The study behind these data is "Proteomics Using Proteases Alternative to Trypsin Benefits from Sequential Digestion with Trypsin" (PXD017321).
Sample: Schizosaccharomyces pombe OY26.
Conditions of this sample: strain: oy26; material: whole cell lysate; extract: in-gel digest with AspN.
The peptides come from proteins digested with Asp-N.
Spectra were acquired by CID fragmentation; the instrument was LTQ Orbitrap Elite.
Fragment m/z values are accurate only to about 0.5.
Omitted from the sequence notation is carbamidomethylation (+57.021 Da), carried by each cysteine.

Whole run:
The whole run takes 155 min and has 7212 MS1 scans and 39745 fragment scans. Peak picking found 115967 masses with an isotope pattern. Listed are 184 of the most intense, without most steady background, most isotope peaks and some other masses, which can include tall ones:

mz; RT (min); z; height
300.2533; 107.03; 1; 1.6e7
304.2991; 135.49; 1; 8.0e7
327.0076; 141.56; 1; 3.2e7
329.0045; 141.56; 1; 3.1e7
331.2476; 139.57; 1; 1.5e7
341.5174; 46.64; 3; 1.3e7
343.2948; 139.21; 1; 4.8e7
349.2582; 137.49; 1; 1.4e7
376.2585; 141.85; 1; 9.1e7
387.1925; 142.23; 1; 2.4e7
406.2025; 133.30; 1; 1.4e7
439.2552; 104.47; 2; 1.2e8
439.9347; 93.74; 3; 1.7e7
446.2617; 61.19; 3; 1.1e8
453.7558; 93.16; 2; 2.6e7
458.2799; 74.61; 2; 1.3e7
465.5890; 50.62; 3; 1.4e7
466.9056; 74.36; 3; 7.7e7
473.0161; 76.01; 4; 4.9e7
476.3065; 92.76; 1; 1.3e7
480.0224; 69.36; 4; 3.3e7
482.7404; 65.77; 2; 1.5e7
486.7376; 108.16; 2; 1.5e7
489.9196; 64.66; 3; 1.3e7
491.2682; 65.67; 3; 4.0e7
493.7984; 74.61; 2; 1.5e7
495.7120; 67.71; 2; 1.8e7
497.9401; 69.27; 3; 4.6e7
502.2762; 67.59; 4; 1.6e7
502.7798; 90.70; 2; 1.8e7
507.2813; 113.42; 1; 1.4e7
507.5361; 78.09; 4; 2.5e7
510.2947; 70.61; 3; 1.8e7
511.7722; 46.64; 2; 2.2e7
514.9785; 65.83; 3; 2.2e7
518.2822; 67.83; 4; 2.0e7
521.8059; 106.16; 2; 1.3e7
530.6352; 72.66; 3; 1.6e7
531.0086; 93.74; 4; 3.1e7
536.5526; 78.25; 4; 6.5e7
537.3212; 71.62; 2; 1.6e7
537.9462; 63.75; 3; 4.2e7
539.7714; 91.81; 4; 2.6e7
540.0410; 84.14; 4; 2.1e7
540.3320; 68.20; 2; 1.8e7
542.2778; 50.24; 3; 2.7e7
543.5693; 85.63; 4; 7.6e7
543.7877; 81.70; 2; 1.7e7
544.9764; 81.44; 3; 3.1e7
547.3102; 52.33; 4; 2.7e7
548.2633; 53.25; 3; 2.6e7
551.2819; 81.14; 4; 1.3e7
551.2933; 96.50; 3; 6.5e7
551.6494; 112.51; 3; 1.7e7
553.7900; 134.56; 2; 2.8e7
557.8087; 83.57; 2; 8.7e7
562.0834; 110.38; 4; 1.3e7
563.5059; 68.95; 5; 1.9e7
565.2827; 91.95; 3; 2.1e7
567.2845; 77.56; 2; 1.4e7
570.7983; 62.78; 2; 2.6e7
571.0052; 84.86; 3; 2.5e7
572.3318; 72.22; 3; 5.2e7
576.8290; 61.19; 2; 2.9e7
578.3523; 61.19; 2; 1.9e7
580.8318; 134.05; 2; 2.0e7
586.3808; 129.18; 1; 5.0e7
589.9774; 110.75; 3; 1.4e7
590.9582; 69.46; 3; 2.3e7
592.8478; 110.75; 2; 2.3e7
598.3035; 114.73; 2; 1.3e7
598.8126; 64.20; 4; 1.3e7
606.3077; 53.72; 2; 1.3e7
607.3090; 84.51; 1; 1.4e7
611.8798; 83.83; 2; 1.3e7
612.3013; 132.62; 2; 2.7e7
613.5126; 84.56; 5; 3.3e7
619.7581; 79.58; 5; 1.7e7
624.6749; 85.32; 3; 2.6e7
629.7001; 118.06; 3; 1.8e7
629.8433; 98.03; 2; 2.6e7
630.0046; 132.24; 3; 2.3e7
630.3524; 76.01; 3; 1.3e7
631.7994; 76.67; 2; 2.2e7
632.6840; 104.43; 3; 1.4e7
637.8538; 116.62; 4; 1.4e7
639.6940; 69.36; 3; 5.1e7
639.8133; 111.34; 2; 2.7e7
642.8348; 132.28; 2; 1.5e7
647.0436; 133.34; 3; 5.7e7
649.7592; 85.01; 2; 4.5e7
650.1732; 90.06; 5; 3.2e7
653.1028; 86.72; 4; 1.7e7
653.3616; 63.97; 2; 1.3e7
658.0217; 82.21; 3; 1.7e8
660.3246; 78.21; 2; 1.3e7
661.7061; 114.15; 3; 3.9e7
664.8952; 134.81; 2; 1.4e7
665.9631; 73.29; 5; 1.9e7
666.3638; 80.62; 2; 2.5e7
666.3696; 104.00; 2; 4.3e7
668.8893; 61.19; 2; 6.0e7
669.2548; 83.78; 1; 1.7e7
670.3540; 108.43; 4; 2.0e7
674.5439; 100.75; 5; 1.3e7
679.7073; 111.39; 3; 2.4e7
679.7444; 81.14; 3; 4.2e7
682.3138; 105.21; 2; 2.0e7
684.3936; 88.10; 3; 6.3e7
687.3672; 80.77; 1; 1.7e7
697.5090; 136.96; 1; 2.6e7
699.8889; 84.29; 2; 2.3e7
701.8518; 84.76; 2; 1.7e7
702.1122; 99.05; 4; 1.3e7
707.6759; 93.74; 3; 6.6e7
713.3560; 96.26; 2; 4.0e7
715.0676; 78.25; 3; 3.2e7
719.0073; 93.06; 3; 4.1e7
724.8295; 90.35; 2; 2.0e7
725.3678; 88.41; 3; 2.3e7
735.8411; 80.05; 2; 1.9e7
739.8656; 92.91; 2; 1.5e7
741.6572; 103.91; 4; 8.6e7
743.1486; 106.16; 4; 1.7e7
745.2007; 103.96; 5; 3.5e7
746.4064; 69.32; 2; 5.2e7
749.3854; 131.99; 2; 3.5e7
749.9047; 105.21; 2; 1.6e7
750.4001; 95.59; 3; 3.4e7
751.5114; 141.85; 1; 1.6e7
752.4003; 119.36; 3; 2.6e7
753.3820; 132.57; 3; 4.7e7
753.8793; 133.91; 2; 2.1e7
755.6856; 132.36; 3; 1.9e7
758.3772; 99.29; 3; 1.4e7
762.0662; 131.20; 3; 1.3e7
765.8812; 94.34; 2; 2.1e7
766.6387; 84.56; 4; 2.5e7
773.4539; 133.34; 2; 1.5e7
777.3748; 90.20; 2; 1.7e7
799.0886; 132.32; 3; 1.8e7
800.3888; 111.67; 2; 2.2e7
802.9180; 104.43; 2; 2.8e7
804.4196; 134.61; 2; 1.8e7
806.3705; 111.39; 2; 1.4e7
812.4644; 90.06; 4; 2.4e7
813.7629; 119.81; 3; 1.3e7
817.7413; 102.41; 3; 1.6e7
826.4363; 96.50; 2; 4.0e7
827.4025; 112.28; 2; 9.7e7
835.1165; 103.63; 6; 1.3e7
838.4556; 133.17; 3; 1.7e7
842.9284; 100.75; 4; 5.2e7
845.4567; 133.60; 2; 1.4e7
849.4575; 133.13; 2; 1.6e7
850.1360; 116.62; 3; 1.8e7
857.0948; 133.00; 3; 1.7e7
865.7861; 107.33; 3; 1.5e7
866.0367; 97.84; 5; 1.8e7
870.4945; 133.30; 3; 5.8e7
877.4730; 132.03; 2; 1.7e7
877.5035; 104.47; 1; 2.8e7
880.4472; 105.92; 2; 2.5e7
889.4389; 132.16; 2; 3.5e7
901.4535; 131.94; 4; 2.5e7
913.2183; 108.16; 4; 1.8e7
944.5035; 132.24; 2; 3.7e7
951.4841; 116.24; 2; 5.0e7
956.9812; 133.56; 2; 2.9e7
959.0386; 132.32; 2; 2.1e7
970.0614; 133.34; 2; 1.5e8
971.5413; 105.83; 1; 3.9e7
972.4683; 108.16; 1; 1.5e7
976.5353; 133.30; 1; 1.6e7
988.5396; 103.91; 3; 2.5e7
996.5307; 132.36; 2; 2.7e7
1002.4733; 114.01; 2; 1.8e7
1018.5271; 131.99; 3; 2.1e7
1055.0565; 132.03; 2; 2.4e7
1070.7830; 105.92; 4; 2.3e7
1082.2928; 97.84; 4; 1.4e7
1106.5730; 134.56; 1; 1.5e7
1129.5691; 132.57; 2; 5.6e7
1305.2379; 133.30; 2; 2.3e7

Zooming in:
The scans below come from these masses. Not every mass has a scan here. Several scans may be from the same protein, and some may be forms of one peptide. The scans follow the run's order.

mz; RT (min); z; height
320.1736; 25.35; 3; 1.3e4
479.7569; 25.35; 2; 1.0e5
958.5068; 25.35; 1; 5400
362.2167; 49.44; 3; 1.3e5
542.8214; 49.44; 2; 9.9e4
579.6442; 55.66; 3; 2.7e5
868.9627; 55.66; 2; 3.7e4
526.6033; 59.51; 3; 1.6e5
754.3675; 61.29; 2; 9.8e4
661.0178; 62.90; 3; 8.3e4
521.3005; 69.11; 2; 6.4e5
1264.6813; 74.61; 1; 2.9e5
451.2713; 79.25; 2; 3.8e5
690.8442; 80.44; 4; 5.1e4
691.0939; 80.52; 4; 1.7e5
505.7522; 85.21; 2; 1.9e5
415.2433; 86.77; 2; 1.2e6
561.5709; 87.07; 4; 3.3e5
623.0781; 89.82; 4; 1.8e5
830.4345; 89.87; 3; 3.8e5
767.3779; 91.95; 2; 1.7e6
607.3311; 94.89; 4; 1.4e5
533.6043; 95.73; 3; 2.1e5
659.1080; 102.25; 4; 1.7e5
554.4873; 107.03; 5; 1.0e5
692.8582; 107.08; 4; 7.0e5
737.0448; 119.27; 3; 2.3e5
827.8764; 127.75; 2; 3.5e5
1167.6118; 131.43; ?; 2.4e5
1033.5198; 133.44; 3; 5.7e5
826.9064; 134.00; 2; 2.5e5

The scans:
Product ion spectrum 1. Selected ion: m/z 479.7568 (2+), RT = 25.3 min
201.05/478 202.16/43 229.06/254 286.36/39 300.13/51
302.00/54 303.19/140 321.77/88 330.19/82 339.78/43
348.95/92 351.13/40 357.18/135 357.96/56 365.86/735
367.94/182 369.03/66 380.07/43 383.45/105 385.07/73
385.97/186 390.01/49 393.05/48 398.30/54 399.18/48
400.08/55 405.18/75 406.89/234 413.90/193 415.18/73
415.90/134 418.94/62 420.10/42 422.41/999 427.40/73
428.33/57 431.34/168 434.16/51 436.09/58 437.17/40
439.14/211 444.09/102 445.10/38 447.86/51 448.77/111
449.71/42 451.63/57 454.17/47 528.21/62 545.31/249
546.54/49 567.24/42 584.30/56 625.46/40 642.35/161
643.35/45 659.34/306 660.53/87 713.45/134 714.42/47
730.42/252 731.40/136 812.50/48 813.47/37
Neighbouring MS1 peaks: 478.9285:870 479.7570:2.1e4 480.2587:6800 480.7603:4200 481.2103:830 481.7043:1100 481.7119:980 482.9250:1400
What each peak is: 303.19 y2 +RQ | 431.34 y3 +K | 545.31 y4 +N | 659.34 y5 +N | 330.19 y5(2+) | 730.42 y6 +A | 365.86 y6(2+) | 422.41 y7(2+) +L | 229.06 b2 +DL | 300.13 b3 +A | 528.21 b5 +NN | 812.50 b7 +KR | 406.89 b7(2+) | 642.35 y5-NH3 | 201.05 a2 | 643.35 y5-NH3 isotope | 660.53 y5 isotope | 731.40 y6 isotope
Proposed sequence: DLANNKRQ (99%)
Source protein: LSM complex subunit lsm2 (lsm2, O94408)

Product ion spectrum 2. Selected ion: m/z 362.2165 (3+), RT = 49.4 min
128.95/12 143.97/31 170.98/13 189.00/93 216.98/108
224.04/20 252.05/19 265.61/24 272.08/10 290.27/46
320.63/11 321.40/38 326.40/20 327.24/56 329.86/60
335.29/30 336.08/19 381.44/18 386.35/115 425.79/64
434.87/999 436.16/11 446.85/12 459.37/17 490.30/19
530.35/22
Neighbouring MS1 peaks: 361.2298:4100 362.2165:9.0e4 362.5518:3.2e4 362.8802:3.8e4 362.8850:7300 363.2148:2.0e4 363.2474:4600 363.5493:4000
What each peak is: 530.35 y5 | 265.61 y5(2+) | 329.86 y6(2+) +Q | 386.35 y7(2+) +I | 434.87 y8(2+) +P | 290.27 y8(3+) | 216.98 b2 +DT | 189.00 a2
Proposed sequence: DTPIQAAKLK (99%)
Source protein: PDZ domain-containing protein C23G3.12c (SPAC23G3.12c, Q9P7S1)

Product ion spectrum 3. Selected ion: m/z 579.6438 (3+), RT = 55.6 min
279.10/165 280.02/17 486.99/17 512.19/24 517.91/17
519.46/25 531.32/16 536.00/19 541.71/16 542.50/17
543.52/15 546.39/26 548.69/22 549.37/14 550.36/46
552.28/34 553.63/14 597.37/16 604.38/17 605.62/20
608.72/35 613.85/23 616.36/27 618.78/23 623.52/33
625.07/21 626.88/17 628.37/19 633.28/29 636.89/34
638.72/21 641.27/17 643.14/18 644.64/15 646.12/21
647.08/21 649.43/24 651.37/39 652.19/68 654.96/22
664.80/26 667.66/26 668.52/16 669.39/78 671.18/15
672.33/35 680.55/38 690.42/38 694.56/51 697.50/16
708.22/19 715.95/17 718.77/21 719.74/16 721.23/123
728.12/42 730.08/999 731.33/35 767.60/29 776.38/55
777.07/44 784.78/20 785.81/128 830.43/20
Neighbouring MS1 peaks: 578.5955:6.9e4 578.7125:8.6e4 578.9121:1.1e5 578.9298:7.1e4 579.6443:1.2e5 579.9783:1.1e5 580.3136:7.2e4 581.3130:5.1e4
What each peak is: 279.10 y2 +PY | 730.08 b14(2+) | 721.23 b14-H2O(2+)
Proposed sequence: DKDKGLAVTSRSTVPY (90%)
Source protein: PDZ domain-containing protein C23G3.12c (SPAC23G3.12c, Q9P7S1)

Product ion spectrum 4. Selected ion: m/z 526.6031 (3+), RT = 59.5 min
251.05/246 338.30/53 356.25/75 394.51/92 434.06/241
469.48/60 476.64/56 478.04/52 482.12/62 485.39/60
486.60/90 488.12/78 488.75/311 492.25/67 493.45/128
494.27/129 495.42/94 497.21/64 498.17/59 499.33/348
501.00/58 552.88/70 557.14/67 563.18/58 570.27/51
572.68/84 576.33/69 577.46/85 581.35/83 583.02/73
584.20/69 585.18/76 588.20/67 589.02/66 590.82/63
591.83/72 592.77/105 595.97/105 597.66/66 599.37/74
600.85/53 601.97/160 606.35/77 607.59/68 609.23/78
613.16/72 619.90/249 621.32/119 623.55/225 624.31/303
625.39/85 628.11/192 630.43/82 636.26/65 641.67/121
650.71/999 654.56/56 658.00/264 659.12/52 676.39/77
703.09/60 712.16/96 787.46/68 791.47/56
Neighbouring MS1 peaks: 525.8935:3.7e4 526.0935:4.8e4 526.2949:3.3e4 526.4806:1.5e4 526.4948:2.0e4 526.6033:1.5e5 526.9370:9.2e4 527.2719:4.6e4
What each peak is: 624.31 y5 | 787.46 y6 +Y | 394.51 y6(2+) | 601.97 y10(2+) | 650.71 y11(2+) +P | 434.06 y11(3+) | 488.75 y12(3+) +Y | 791.47 b7 | 712.16 b12(2+) | 494.27 y4-NH3 | 251.05 a2 or y2-H2O | 625.39 y5 isotope
Proposed sequence: DYPKDATYINKLH (99%)
Source protein: Thiol-specific monooxygenase (fmo1, Q9HFE4)

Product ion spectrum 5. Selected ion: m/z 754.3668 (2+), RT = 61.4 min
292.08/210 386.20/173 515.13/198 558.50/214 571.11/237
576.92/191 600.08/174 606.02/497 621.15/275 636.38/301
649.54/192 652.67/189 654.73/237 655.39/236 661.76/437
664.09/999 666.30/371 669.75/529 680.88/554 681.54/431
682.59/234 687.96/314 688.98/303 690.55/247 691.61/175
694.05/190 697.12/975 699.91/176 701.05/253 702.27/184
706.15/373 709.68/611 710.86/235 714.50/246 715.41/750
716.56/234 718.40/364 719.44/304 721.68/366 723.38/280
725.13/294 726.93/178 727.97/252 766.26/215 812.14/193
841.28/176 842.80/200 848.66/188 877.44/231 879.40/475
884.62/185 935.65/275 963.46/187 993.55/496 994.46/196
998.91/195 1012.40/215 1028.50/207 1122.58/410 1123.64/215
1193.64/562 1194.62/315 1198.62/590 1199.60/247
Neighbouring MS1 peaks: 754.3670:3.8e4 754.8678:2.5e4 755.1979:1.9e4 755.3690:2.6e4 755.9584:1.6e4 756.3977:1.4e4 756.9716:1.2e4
What each peak is: 636.38 y5 | 879.40 y7 +GW | 993.55 y8 +N | 1122.58 y9 +E | 1193.64 y10 +A | 697.12 y12(2+) +AK | 386.20 b4 | 1028.50 b9 | 1198.62 b11 +AV | 664.09 b12(2+) +Q | 292.08 y2-H2O | 994.46 y8 isotope | 1123.64 y9 isotope | 1194.62 y10 isotope | 1199.60 b11 isotope
Proposed sequence: DAKAENGWRAVQY (99%)
Source protein: PDZ domain-containing protein C23G3.12c (SPAC23G3.12c, Q9P7S1)

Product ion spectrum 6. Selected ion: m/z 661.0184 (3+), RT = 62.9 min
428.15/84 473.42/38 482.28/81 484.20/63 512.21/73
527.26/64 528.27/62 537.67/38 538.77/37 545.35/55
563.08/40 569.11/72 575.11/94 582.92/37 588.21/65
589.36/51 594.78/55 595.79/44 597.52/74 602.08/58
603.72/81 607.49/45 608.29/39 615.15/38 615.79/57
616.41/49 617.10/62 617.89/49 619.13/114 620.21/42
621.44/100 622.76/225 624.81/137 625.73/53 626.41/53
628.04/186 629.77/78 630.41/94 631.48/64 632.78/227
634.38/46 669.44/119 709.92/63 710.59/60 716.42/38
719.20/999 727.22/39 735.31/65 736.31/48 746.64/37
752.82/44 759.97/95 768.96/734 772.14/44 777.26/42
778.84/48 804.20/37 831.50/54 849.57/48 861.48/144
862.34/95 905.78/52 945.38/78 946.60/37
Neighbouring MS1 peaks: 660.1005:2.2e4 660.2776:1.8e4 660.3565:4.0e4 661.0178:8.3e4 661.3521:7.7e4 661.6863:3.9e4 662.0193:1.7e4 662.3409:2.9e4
What each peak is: 619.13 y12(2+) | 669.44 y13(2+) +T | 719.20 y14(2+) +V | 861.48 y16(2+) +WV | 603.72 y17(3+) +S | 622.76 y18(3+) +G | 545.35 b5 | 428.15 b4-H2O
Proposed sequence: DGSWVVTYKGTKAGSPISK (99%)
Source protein: Thiol-specific monooxygenase (fmo1, Q9HFE4)

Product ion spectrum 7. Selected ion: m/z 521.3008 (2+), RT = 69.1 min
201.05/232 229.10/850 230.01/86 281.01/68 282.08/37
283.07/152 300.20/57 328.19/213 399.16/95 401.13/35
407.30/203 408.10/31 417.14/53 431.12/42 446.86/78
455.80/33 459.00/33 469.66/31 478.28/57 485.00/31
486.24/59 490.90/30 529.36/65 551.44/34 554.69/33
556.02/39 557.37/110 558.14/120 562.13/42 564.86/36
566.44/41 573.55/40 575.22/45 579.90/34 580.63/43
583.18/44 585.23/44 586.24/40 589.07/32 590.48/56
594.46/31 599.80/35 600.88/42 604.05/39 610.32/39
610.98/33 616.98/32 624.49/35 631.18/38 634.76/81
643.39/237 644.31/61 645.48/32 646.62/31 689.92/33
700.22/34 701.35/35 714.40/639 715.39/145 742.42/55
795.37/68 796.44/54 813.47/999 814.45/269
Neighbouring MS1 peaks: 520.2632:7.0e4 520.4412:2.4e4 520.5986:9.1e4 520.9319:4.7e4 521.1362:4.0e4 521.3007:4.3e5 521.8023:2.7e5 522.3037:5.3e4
What each peak is: 529.36 y5 | 643.39 y6 +N | 714.40 y7 +A | 813.47 y8 +V | 328.19 b3 +DLV | 399.16 b4 +A | 742.42 b7 +NKT | 201.05 a2 | 229.10 b2 or y2 | 407.30 y8(2+) or b8(2+) | 644.31 y6 isotope | 715.39 y7 isotope | 814.45 y8 isotope
Proposed sequence: DLVANKTAPL (99%)
Source protein: Inclusion body clearance protein IML2 (SPBC83.16c, O94699)

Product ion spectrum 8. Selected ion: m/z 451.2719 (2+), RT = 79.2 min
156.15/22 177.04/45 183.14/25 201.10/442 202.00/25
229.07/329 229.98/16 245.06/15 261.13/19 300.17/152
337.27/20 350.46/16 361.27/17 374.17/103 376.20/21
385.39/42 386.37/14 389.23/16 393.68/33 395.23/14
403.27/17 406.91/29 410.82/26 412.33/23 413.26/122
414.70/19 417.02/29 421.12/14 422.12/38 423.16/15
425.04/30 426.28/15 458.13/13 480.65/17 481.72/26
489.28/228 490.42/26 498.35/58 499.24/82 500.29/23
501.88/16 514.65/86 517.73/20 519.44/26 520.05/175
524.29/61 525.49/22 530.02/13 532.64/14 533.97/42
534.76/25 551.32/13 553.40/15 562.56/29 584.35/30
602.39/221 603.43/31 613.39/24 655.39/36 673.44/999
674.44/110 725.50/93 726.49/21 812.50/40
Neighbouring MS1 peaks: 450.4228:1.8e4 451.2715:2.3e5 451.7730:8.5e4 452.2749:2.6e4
What each peak is: 177.04 y2 +SA | 489.28 y5 +KAL | 602.39 y6 +I | 673.44 y7 +A | 229.07 b2 +DI | 300.17 b3 +A | 413.26 b4 +I | 725.50 b7 +KAL | 812.50 b8 +S | 655.39 y7-H2O | 524.29 b5-NH3 | 201.10 a2 | 490.42 y5 isotope | 603.43 y6 isotope | 674.44 y7 isotope | 726.49 b7 isotope
Proposed sequence: DIAIKALSA (99%)
Source protein: Inclusion body clearance protein IML2 (SPBC83.16c, O94699)

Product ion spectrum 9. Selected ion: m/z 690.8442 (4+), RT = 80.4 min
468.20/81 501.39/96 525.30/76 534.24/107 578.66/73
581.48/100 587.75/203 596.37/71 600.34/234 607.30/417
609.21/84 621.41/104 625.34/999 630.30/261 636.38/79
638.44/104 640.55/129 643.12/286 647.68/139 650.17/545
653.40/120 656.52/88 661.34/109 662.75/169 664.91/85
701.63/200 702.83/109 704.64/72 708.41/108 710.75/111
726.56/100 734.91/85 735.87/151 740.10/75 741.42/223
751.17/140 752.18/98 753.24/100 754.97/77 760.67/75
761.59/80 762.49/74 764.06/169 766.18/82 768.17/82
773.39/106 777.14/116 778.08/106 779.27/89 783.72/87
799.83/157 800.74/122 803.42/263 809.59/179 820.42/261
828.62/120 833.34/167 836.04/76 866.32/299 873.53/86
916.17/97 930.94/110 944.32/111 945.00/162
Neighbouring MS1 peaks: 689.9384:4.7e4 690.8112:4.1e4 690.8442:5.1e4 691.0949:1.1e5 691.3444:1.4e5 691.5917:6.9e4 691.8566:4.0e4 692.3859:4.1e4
What each peak is: 873.53 y8 | 701.63 b12(2+) | 916.17 b16(2+) | 468.20 b5-H2O or b12(3+)
Proposed sequence: DAKNGYMLTNRHVVCAGPFVGHAVF (90%)
Source protein: PDZ domain-containing protein C23G3.12c (SPAC23G3.12c, Q9P7S1)

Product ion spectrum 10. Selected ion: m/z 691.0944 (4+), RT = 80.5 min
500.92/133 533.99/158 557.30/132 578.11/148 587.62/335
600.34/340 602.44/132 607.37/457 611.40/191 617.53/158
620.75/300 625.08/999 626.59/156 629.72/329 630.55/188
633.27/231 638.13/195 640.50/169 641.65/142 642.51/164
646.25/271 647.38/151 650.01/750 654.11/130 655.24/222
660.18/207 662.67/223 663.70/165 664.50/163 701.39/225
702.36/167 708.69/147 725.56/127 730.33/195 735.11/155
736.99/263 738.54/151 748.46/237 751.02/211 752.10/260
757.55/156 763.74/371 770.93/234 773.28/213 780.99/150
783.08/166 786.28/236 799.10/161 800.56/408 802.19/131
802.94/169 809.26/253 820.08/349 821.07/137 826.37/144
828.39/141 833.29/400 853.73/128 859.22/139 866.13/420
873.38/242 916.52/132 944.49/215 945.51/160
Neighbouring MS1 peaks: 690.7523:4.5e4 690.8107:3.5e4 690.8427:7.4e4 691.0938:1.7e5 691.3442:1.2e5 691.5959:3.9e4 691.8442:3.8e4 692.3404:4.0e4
What each peak is: 873.38 y8 | 701.39 b12(2+) | 751.02 b13(2+) +V | 800.56 b14(2+) +V | 587.62 b15(3+) +C | 944.49 b17(2+) +AG | 763.74 b21(3+) | 866.13 b24(3+) +HAV
Proposed sequence: DAKNGYMLTNRHVVCAGPFVGHAVF selected as M+1 (98%)
Source protein: PDZ domain-containing protein C23G3.12c (SPAC23G3.12c, Q9P7S1)

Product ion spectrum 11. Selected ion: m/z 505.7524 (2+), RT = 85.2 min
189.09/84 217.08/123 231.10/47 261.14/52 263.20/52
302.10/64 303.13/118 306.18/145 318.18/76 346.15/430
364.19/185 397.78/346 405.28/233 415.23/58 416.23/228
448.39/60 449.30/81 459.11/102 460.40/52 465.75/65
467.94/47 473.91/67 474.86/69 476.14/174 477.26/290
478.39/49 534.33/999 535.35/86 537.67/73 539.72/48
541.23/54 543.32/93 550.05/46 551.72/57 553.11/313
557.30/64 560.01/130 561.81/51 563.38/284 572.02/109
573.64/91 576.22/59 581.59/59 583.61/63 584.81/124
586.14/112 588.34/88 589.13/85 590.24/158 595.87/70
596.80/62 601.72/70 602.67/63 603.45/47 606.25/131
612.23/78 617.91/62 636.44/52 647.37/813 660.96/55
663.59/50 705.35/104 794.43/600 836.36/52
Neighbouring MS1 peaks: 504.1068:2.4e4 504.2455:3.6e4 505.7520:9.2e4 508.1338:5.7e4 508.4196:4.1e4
What each peak is: 306.18 y2 +MR | 405.28 y3 +V | 534.33 y4 +E | 647.37 y5 +I | 794.43 y6 +F | 397.78 y6(2+) | 217.08 b2 +DT | 364.19 b3 +F | 477.26 b4 +I | 606.25 b5 +E | 705.35 b6 +V | 836.36 b7 +M | 346.15 b3-H2O | 588.34 b5-H2O | 189.09 a2 | 449.30 a4 | 478.39 b4 isotope | 535.35 y4 isotope
Proposed sequence: DTFIEVMR (99%)
Source protein: PDZ domain-containing protein C23G3.12c (SPAC23G3.12c, Q9P7S1)

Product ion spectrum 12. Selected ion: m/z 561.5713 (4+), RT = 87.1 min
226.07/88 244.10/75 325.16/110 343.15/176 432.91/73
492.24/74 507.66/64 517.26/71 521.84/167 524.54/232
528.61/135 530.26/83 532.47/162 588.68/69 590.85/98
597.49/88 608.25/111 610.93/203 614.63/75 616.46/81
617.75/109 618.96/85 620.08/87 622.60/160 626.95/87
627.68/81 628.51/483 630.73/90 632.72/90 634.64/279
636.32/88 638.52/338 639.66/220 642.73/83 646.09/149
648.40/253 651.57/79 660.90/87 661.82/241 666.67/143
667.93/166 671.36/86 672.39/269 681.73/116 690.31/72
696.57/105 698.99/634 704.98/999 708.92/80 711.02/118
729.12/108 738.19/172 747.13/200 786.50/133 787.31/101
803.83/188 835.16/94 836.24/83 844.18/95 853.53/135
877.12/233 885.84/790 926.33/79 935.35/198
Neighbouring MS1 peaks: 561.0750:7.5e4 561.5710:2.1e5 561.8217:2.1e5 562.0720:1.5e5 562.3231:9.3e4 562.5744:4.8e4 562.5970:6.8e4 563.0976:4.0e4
What each peak is: 696.57 y11(2+) | 747.13 y12(2+) +T | 803.83 y13(2+) +L | 244.10 b2 +DK | 343.15 b3 +V | 638.52 b6 +PVV | 704.98 b18(3+) | 226.07 b2-H2O | 325.16 b3-H2O
Proposed sequence: DKVPVVLTIKMNKHYFPTI (90%)
Source protein: PDZ domain-containing protein C23G3.12c (SPAC23G3.12c, Q9P7S1)

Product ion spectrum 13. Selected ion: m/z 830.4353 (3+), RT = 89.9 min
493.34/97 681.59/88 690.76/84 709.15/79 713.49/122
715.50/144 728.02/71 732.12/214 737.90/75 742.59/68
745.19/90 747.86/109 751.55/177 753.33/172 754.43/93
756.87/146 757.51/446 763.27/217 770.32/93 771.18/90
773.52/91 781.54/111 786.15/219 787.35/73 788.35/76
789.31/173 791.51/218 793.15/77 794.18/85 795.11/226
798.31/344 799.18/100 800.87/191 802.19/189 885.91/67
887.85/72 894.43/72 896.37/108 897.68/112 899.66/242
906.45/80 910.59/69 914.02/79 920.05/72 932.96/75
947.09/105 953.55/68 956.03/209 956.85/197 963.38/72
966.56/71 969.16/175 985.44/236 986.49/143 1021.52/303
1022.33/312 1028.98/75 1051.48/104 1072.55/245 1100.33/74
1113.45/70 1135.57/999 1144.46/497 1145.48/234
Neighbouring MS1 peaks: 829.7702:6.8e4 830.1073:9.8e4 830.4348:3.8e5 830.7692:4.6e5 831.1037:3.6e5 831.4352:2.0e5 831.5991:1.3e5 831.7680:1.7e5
What each peak is: 753.33 y15(2+) | 985.44 b9 | 493.34 b9(2+) | 798.31 b15(2+) | 906.45 b17(2+) +GC | 956.03 b18(2+) +V | 1021.52 b19(2+) +M | 681.59 b19(3+) | 1072.55 b20(2+) +T | 1144.46 b22(2+) +GS | 897.68 b17-H2O(2+) | 1135.57 b22-H2O(2+) or b22-NH3(2+) | 986.49 b9 isotope
Proposed sequence: DASTVKHVFPITKGIGCVMTGSIA (90%)
Source protein: Probable proteasome subunit alpha type-1 (SPBC646.16, O94517)

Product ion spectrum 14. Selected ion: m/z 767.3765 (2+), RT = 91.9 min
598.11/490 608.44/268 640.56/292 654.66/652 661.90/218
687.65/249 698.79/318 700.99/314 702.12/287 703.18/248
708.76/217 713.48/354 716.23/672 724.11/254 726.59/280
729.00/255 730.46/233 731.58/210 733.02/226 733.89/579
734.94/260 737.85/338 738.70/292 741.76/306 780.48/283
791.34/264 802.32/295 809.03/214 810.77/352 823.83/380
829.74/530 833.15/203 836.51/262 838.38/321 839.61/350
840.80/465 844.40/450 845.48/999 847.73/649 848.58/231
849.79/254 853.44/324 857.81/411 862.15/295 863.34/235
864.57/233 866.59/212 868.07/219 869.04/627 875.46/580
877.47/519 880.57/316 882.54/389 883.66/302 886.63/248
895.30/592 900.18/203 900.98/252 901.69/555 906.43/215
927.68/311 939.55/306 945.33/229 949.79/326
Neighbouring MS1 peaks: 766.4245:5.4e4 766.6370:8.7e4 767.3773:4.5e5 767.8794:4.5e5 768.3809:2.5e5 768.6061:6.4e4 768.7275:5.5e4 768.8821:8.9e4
What each peak is: nothing assigned
Proposed sequence: unknown

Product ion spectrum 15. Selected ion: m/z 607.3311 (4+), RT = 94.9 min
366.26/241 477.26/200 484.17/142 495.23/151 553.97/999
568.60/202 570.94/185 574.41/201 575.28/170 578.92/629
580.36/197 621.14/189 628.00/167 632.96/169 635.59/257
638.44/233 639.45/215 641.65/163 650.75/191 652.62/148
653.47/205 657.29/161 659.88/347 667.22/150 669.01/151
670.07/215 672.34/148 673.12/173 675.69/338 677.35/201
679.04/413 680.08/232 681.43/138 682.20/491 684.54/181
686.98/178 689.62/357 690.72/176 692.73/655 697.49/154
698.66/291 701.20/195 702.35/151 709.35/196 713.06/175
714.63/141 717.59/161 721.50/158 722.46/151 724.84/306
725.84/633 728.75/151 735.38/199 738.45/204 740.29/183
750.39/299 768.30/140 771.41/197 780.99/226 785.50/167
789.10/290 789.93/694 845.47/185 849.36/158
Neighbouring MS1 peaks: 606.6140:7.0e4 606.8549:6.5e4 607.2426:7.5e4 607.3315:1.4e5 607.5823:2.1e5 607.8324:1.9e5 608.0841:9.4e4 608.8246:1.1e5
What each peak is: 366.26 y3 +PLH | 495.23 y4 +E | 721.50 y6 +LL | 632.96 y11(2+) | 689.62 y12(2+) +L | 724.84 y13(2+) +A | 692.73 y19(3+) | 750.39 b7 | 849.36 b8 or y7
Proposed sequence: DVHVNANVEALEKASKLLEPLH (99%)
Source protein: Inclusion body clearance protein IML2 (SPBC83.16c, O94699)

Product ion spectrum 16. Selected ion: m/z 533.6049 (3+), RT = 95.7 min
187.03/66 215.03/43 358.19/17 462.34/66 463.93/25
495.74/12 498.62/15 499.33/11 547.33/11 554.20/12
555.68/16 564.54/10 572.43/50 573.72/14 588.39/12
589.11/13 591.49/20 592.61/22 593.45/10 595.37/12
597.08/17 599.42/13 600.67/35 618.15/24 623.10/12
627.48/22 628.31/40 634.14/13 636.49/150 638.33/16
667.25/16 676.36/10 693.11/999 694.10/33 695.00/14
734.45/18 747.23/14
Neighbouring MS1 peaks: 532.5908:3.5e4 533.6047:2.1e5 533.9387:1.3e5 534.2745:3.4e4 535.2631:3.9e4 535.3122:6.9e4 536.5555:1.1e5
What each peak is: 572.43 y9(2+) | 636.49 y10(2+) +Q | 693.11 y11(2+) +L | 462.34 y11(3+) | 215.03 b2 +DV | 627.48 y10-H2O(2+) | 187.03 a2
Proposed sequence: DVLQNFMKQHPEL (98%)
Source protein: Nuclear movement protein nudc (nudc, O60166)

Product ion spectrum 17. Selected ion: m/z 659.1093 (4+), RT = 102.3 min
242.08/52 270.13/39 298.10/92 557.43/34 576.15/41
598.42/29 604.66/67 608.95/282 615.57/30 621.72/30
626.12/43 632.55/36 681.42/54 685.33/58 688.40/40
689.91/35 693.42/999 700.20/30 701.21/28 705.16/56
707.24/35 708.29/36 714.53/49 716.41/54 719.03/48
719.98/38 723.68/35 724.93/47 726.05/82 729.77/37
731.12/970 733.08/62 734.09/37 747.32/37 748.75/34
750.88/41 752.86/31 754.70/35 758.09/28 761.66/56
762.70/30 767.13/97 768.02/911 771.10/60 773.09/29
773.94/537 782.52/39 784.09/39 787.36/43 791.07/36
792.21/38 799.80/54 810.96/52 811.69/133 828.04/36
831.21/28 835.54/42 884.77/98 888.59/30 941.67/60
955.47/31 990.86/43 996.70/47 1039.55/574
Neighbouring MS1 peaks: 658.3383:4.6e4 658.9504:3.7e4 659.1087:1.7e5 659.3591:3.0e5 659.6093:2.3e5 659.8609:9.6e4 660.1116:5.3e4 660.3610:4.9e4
What each peak is: 996.70 y8 | 1039.55 y18(2+) | 693.42 y18(3+) | 731.12 y19(3+) +I | 557.43 b5 | 298.10 b3-H2O
Proposed sequence: DSIQIPAEVVHLHPTQNLAFIKY (99%)
Source protein: PDZ domain-containing protein C23G3.12c (SPAC23G3.12c, Q9P7S1)

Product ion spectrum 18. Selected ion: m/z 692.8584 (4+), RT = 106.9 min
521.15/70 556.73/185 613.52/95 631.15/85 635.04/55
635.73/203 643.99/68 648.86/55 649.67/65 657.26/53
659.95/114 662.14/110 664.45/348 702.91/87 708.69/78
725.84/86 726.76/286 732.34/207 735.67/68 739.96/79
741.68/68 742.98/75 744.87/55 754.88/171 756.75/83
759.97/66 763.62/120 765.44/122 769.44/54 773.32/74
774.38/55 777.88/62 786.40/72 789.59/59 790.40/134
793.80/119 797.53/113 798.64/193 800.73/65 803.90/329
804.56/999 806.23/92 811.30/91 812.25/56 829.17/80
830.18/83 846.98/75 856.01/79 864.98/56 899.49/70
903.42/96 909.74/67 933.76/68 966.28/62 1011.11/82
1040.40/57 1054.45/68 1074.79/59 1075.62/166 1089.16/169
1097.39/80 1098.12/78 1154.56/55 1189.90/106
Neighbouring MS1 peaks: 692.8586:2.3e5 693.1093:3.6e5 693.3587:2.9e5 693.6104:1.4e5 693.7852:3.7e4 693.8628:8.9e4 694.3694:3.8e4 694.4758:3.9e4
What each peak is: 662.14 y6 | 790.40 y7 +Q | 903.42 y8 +L | 806.23 y14(2+) | 899.49 y16(2+) +SV | 804.56 y21(3+) | 864.98 b15(2+) | 732.34 b19(3+) | 1189.90 b21(2+) +IA | 773.32 y7-NH3 | 797.53 y14-H2O(2+)
Proposed sequence: DDKPFRVLSVEEIEAHLQSIAEKD (99%)
Source protein: Probable proteasome subunit alpha type-1 (SPBC646.16, O94517)

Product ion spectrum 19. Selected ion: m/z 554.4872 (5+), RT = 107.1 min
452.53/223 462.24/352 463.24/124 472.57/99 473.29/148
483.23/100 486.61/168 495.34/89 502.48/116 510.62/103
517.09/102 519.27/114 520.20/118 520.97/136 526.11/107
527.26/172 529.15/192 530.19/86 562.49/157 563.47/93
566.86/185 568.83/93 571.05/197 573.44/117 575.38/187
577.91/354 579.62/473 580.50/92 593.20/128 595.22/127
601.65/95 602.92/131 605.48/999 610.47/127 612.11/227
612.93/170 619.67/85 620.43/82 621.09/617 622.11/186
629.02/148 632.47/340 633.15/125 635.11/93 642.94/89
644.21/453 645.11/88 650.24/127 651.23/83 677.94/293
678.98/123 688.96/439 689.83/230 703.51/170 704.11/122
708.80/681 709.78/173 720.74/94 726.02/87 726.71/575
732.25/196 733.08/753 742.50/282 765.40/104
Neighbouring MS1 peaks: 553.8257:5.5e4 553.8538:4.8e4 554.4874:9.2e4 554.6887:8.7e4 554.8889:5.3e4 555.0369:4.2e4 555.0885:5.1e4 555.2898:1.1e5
What each peak is: 462.24 y4 | 575.38 y5 +I | 579.62 b10(2+) | 708.80 b12(2+) +EE | 463.24 y4 isotope
Proposed sequence: DDKPFRVLSVEEIEAHLQSIAEKD (99%)
Source protein: Probable proteasome subunit alpha type-1 (SPBC646.16, O94517)

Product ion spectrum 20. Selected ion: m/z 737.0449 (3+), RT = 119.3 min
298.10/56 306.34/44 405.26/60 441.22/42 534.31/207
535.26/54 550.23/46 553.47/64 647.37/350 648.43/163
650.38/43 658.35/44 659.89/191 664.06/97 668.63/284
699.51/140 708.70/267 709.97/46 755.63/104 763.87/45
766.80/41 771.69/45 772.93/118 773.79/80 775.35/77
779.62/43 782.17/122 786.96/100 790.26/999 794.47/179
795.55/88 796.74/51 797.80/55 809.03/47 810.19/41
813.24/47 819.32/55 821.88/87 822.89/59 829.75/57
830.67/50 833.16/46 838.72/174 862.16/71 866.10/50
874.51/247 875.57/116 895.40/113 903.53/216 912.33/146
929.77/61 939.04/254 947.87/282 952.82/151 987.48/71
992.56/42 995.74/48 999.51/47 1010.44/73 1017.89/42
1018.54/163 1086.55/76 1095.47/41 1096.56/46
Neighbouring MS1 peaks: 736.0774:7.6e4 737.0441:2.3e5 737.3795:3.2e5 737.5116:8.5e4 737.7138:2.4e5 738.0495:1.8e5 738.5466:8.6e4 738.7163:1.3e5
Against scan 11, this peptide measures about 1198.62 Da heavier. Shared peaks include that scan's y2, y3, y4, y5 and y6.
What each peak is: 306.34 y2 +MR | 405.26 y3 +V | 534.31 y4 +E | 647.37 y5 +I | 794.47 y6 +F | 895.40 y7 +T | 1010.44 y8 +D | 668.63 y11(2+) +PDL | 912.33 y15(2+) | 947.87 y16(2+) +A | 550.23 b5 | 775.35 b7 +KP | 874.51 b8 +V | 1086.55 b10 +PD | 708.70 b13(2+) +LDT | 782.17 b14(2+) +F | 838.72 b15(2+) +I | 952.82 b17(2+) +EV | 992.56 y8-H2O | 699.51 b13-H2O(2+) | 772.93 b14-H2O(2+) | 650.38 a6 | 535.26 y4 isotope | 648.43 y5 isotope | 795.55 y6 isotope | 875.57 b8 isotope
Proposed sequence: DSIAYKPVPDLDTFIEVMR (99%)
Source protein: PDZ domain-containing protein C23G3.12c (SPAC23G3.12c, Q9P7S1)

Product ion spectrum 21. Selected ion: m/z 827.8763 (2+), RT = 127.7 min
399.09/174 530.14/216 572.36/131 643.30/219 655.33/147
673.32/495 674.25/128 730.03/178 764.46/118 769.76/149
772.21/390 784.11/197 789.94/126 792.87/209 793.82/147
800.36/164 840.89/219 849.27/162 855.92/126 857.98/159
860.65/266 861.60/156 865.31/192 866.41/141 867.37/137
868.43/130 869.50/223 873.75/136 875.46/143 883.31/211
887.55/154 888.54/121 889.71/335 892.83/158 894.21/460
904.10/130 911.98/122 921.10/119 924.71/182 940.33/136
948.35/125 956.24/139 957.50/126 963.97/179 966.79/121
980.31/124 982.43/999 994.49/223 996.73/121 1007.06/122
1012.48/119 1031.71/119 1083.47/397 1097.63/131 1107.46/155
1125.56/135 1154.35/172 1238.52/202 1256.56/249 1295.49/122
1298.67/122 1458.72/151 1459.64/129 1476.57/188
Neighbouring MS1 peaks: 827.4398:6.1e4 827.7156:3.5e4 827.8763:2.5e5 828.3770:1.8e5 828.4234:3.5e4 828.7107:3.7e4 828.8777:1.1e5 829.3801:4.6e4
What each peak is: 399.09 y3 +GYC | 530.14 y4 +M | 643.30 y5 +L | 772.21 y6 +E | 982.43 y8 +PI | 1083.47 y9 +T | 1298.67 y11 +TN | 572.36 b5 | 673.32 b6 +T | 883.31 b8 +PI | 1012.48 b9 +E | 1125.56 b10 +L | 1256.56 b11 +M | 1476.57 b13 +GY | 655.33 b6-H2O | 994.49 b9-H2O | 1107.46 b10-H2O | 1238.52 b11-H2O | 1458.72 b13-H2O | 674.25 b6 isotope
Proposed sequence: DLQTNTPIELMGYC (99%)
Source protein: Thiol-specific monooxygenase (fmo1, Q9HFE4)

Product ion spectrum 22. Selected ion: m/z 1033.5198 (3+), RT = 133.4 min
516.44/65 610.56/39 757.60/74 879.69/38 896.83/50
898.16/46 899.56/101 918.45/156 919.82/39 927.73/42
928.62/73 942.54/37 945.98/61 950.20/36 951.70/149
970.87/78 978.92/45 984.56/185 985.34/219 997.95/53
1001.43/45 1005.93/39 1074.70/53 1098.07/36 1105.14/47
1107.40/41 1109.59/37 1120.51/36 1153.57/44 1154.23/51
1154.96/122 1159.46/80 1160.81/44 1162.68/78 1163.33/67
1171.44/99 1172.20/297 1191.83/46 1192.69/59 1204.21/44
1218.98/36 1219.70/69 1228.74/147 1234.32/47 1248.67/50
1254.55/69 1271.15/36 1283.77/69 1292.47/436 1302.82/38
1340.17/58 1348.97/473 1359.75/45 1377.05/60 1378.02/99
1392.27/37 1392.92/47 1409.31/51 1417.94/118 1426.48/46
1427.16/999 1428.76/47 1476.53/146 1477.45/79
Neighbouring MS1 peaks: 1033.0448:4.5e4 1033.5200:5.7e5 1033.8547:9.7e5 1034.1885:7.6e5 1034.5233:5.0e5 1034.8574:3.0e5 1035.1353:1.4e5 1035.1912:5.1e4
What each peak is: 516.44 y5 | 757.60 y7 +LQ | 1074.70 y10 +STE | 1248.67 y23(2+) | 1392.27 y26(2+) +ETG | 1159.46 b11 | 1171.44 b22(2+) | 1292.47 b24(2+) +LQ | 1348.97 b25(2+) +I | 1427.16 b27(2+) +GV | 1476.53 b28(2+) +V | 1417.94 b27-H2O(2+) | 918.45 y17-NH3(2+) or y17-H2O(2+)
Proposed sequence: DTVETGIQALMSSLSTDFKSTELQIGVVE (90%)
Source protein: Probable proteasome subunit alpha type-1 (SPBC646.16, O94517)

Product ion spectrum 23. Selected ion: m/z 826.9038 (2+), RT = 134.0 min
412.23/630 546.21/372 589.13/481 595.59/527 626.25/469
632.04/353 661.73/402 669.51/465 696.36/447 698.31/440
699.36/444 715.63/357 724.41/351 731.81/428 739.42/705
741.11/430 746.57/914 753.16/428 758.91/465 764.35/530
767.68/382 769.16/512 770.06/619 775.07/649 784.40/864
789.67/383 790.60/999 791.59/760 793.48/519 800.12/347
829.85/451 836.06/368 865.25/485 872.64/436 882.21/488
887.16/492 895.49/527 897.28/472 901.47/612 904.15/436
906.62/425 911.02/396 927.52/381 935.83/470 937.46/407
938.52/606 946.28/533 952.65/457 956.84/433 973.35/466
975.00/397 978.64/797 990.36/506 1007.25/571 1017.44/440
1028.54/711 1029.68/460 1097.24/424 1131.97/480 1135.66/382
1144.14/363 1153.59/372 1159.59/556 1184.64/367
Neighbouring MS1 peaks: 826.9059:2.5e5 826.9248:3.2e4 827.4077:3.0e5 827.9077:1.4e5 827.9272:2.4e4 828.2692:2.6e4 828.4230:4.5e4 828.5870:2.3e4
What each peak is: nothing assigned
Proposed sequence: none found

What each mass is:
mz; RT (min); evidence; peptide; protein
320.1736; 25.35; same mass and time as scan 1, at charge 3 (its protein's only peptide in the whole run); DLANNKRQ; lsm2 (rests on one peptide)
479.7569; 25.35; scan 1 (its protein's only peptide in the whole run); DLANNKRQ; lsm2 (rests on one peptide)
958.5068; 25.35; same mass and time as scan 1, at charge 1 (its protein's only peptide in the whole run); DLANNKRQ; lsm2 (rests on one peptide)
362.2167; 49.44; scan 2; DTPIQAAKLK; SPAC23G3.12c
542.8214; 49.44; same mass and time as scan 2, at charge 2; DTPIQAAKLK; SPAC23G3.12c
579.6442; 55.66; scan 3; DKDKGLAVTSRSTVPY; SPAC23G3.12c
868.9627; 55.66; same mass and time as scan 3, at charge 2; DKDKGLAVTSRSTVPY; SPAC23G3.12c
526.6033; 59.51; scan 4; DYPKDATYINKLH; fmo1
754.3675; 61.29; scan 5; DAKAENGWRAVQY; SPAC23G3.12c
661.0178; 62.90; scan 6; DGSWVVTYKGTKAGSPISK; fmo1
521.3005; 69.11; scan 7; DLVANKTAPL; SPBC83.16c
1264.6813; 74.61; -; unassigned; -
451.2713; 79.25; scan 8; DIAIKALSA; SPBC83.16c
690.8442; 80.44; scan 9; DAKNGYMLTNRHVVCAGPFVGHAVF; SPAC23G3.12c
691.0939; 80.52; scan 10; DAKNGYMLTNRHVVCAGPFVGHAVF selected as M+1; SPAC23G3.12c
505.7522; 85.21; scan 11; DTFIEVMR; SPAC23G3.12c
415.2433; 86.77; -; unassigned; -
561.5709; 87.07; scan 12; DKVPVVLTIKMNKHYFPTI; SPAC23G3.12c
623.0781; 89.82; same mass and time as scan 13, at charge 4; DASTVKHVFPITKGIGCVMTGSIA; SPBC646.16
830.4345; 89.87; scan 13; DASTVKHVFPITKGIGCVMTGSIA; SPBC646.16
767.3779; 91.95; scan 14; unassigned; -
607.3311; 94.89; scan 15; DVHVNANVEALEKASKLLEPLH; SPBC83.16c
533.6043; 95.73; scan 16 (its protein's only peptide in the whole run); DVLQNFMKQHPEL; nudc (rests on one peptide)
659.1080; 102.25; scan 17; DSIQIPAEVVHLHPTQNLAFIKY; SPAC23G3.12c
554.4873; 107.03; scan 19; DDKPFRVLSVEEIEAHLQSIAEKD; SPBC646.16
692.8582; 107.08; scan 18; DDKPFRVLSVEEIEAHLQSIAEKD; SPBC646.16
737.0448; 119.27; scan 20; DSIAYKPVPDLDTFIEVMR; SPAC23G3.12c
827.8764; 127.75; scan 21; DLQTNTPIELMGYC; fmo1
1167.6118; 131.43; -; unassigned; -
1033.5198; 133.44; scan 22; DTVETGIQALMSSLSTDFKSTELQIGVVE; SPBC646.16
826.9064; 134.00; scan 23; unassigned; -

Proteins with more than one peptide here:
- Scans 2, 3, 5, 9, 10, 11, 12, 17 and 20: 8 peptides of PDZ domain-containing protein C23G3.12c (SPAC23G3.12c, Q9P7S1). These scans cover residues 90-114, 425-443, 557-572, 583-605, 612-621, 930-948 and 953-965 of its 996 residues.
- Scans 4, 6 and 21: 3 peptides of Thiol-specific monooxygenase (fmo1, Q9HFE4). These scans cover residues 87-100, 145-163 and 391-403 of its 447 residues.
- Scans 7, 8 and 15: 3 peptides of Inclusion body clearance protein IML2 (SPBC83.16c, O94699). These scans cover residues 71-79 and 361-392 of its 563 residues.
- Scans 13, 18, 19 and 22: 3 peptides of Probable proteasome subunit alpha type-1 (SPBC646.16, O94517). These scans cover residues 60-83 and 192-244 of its 244 residues.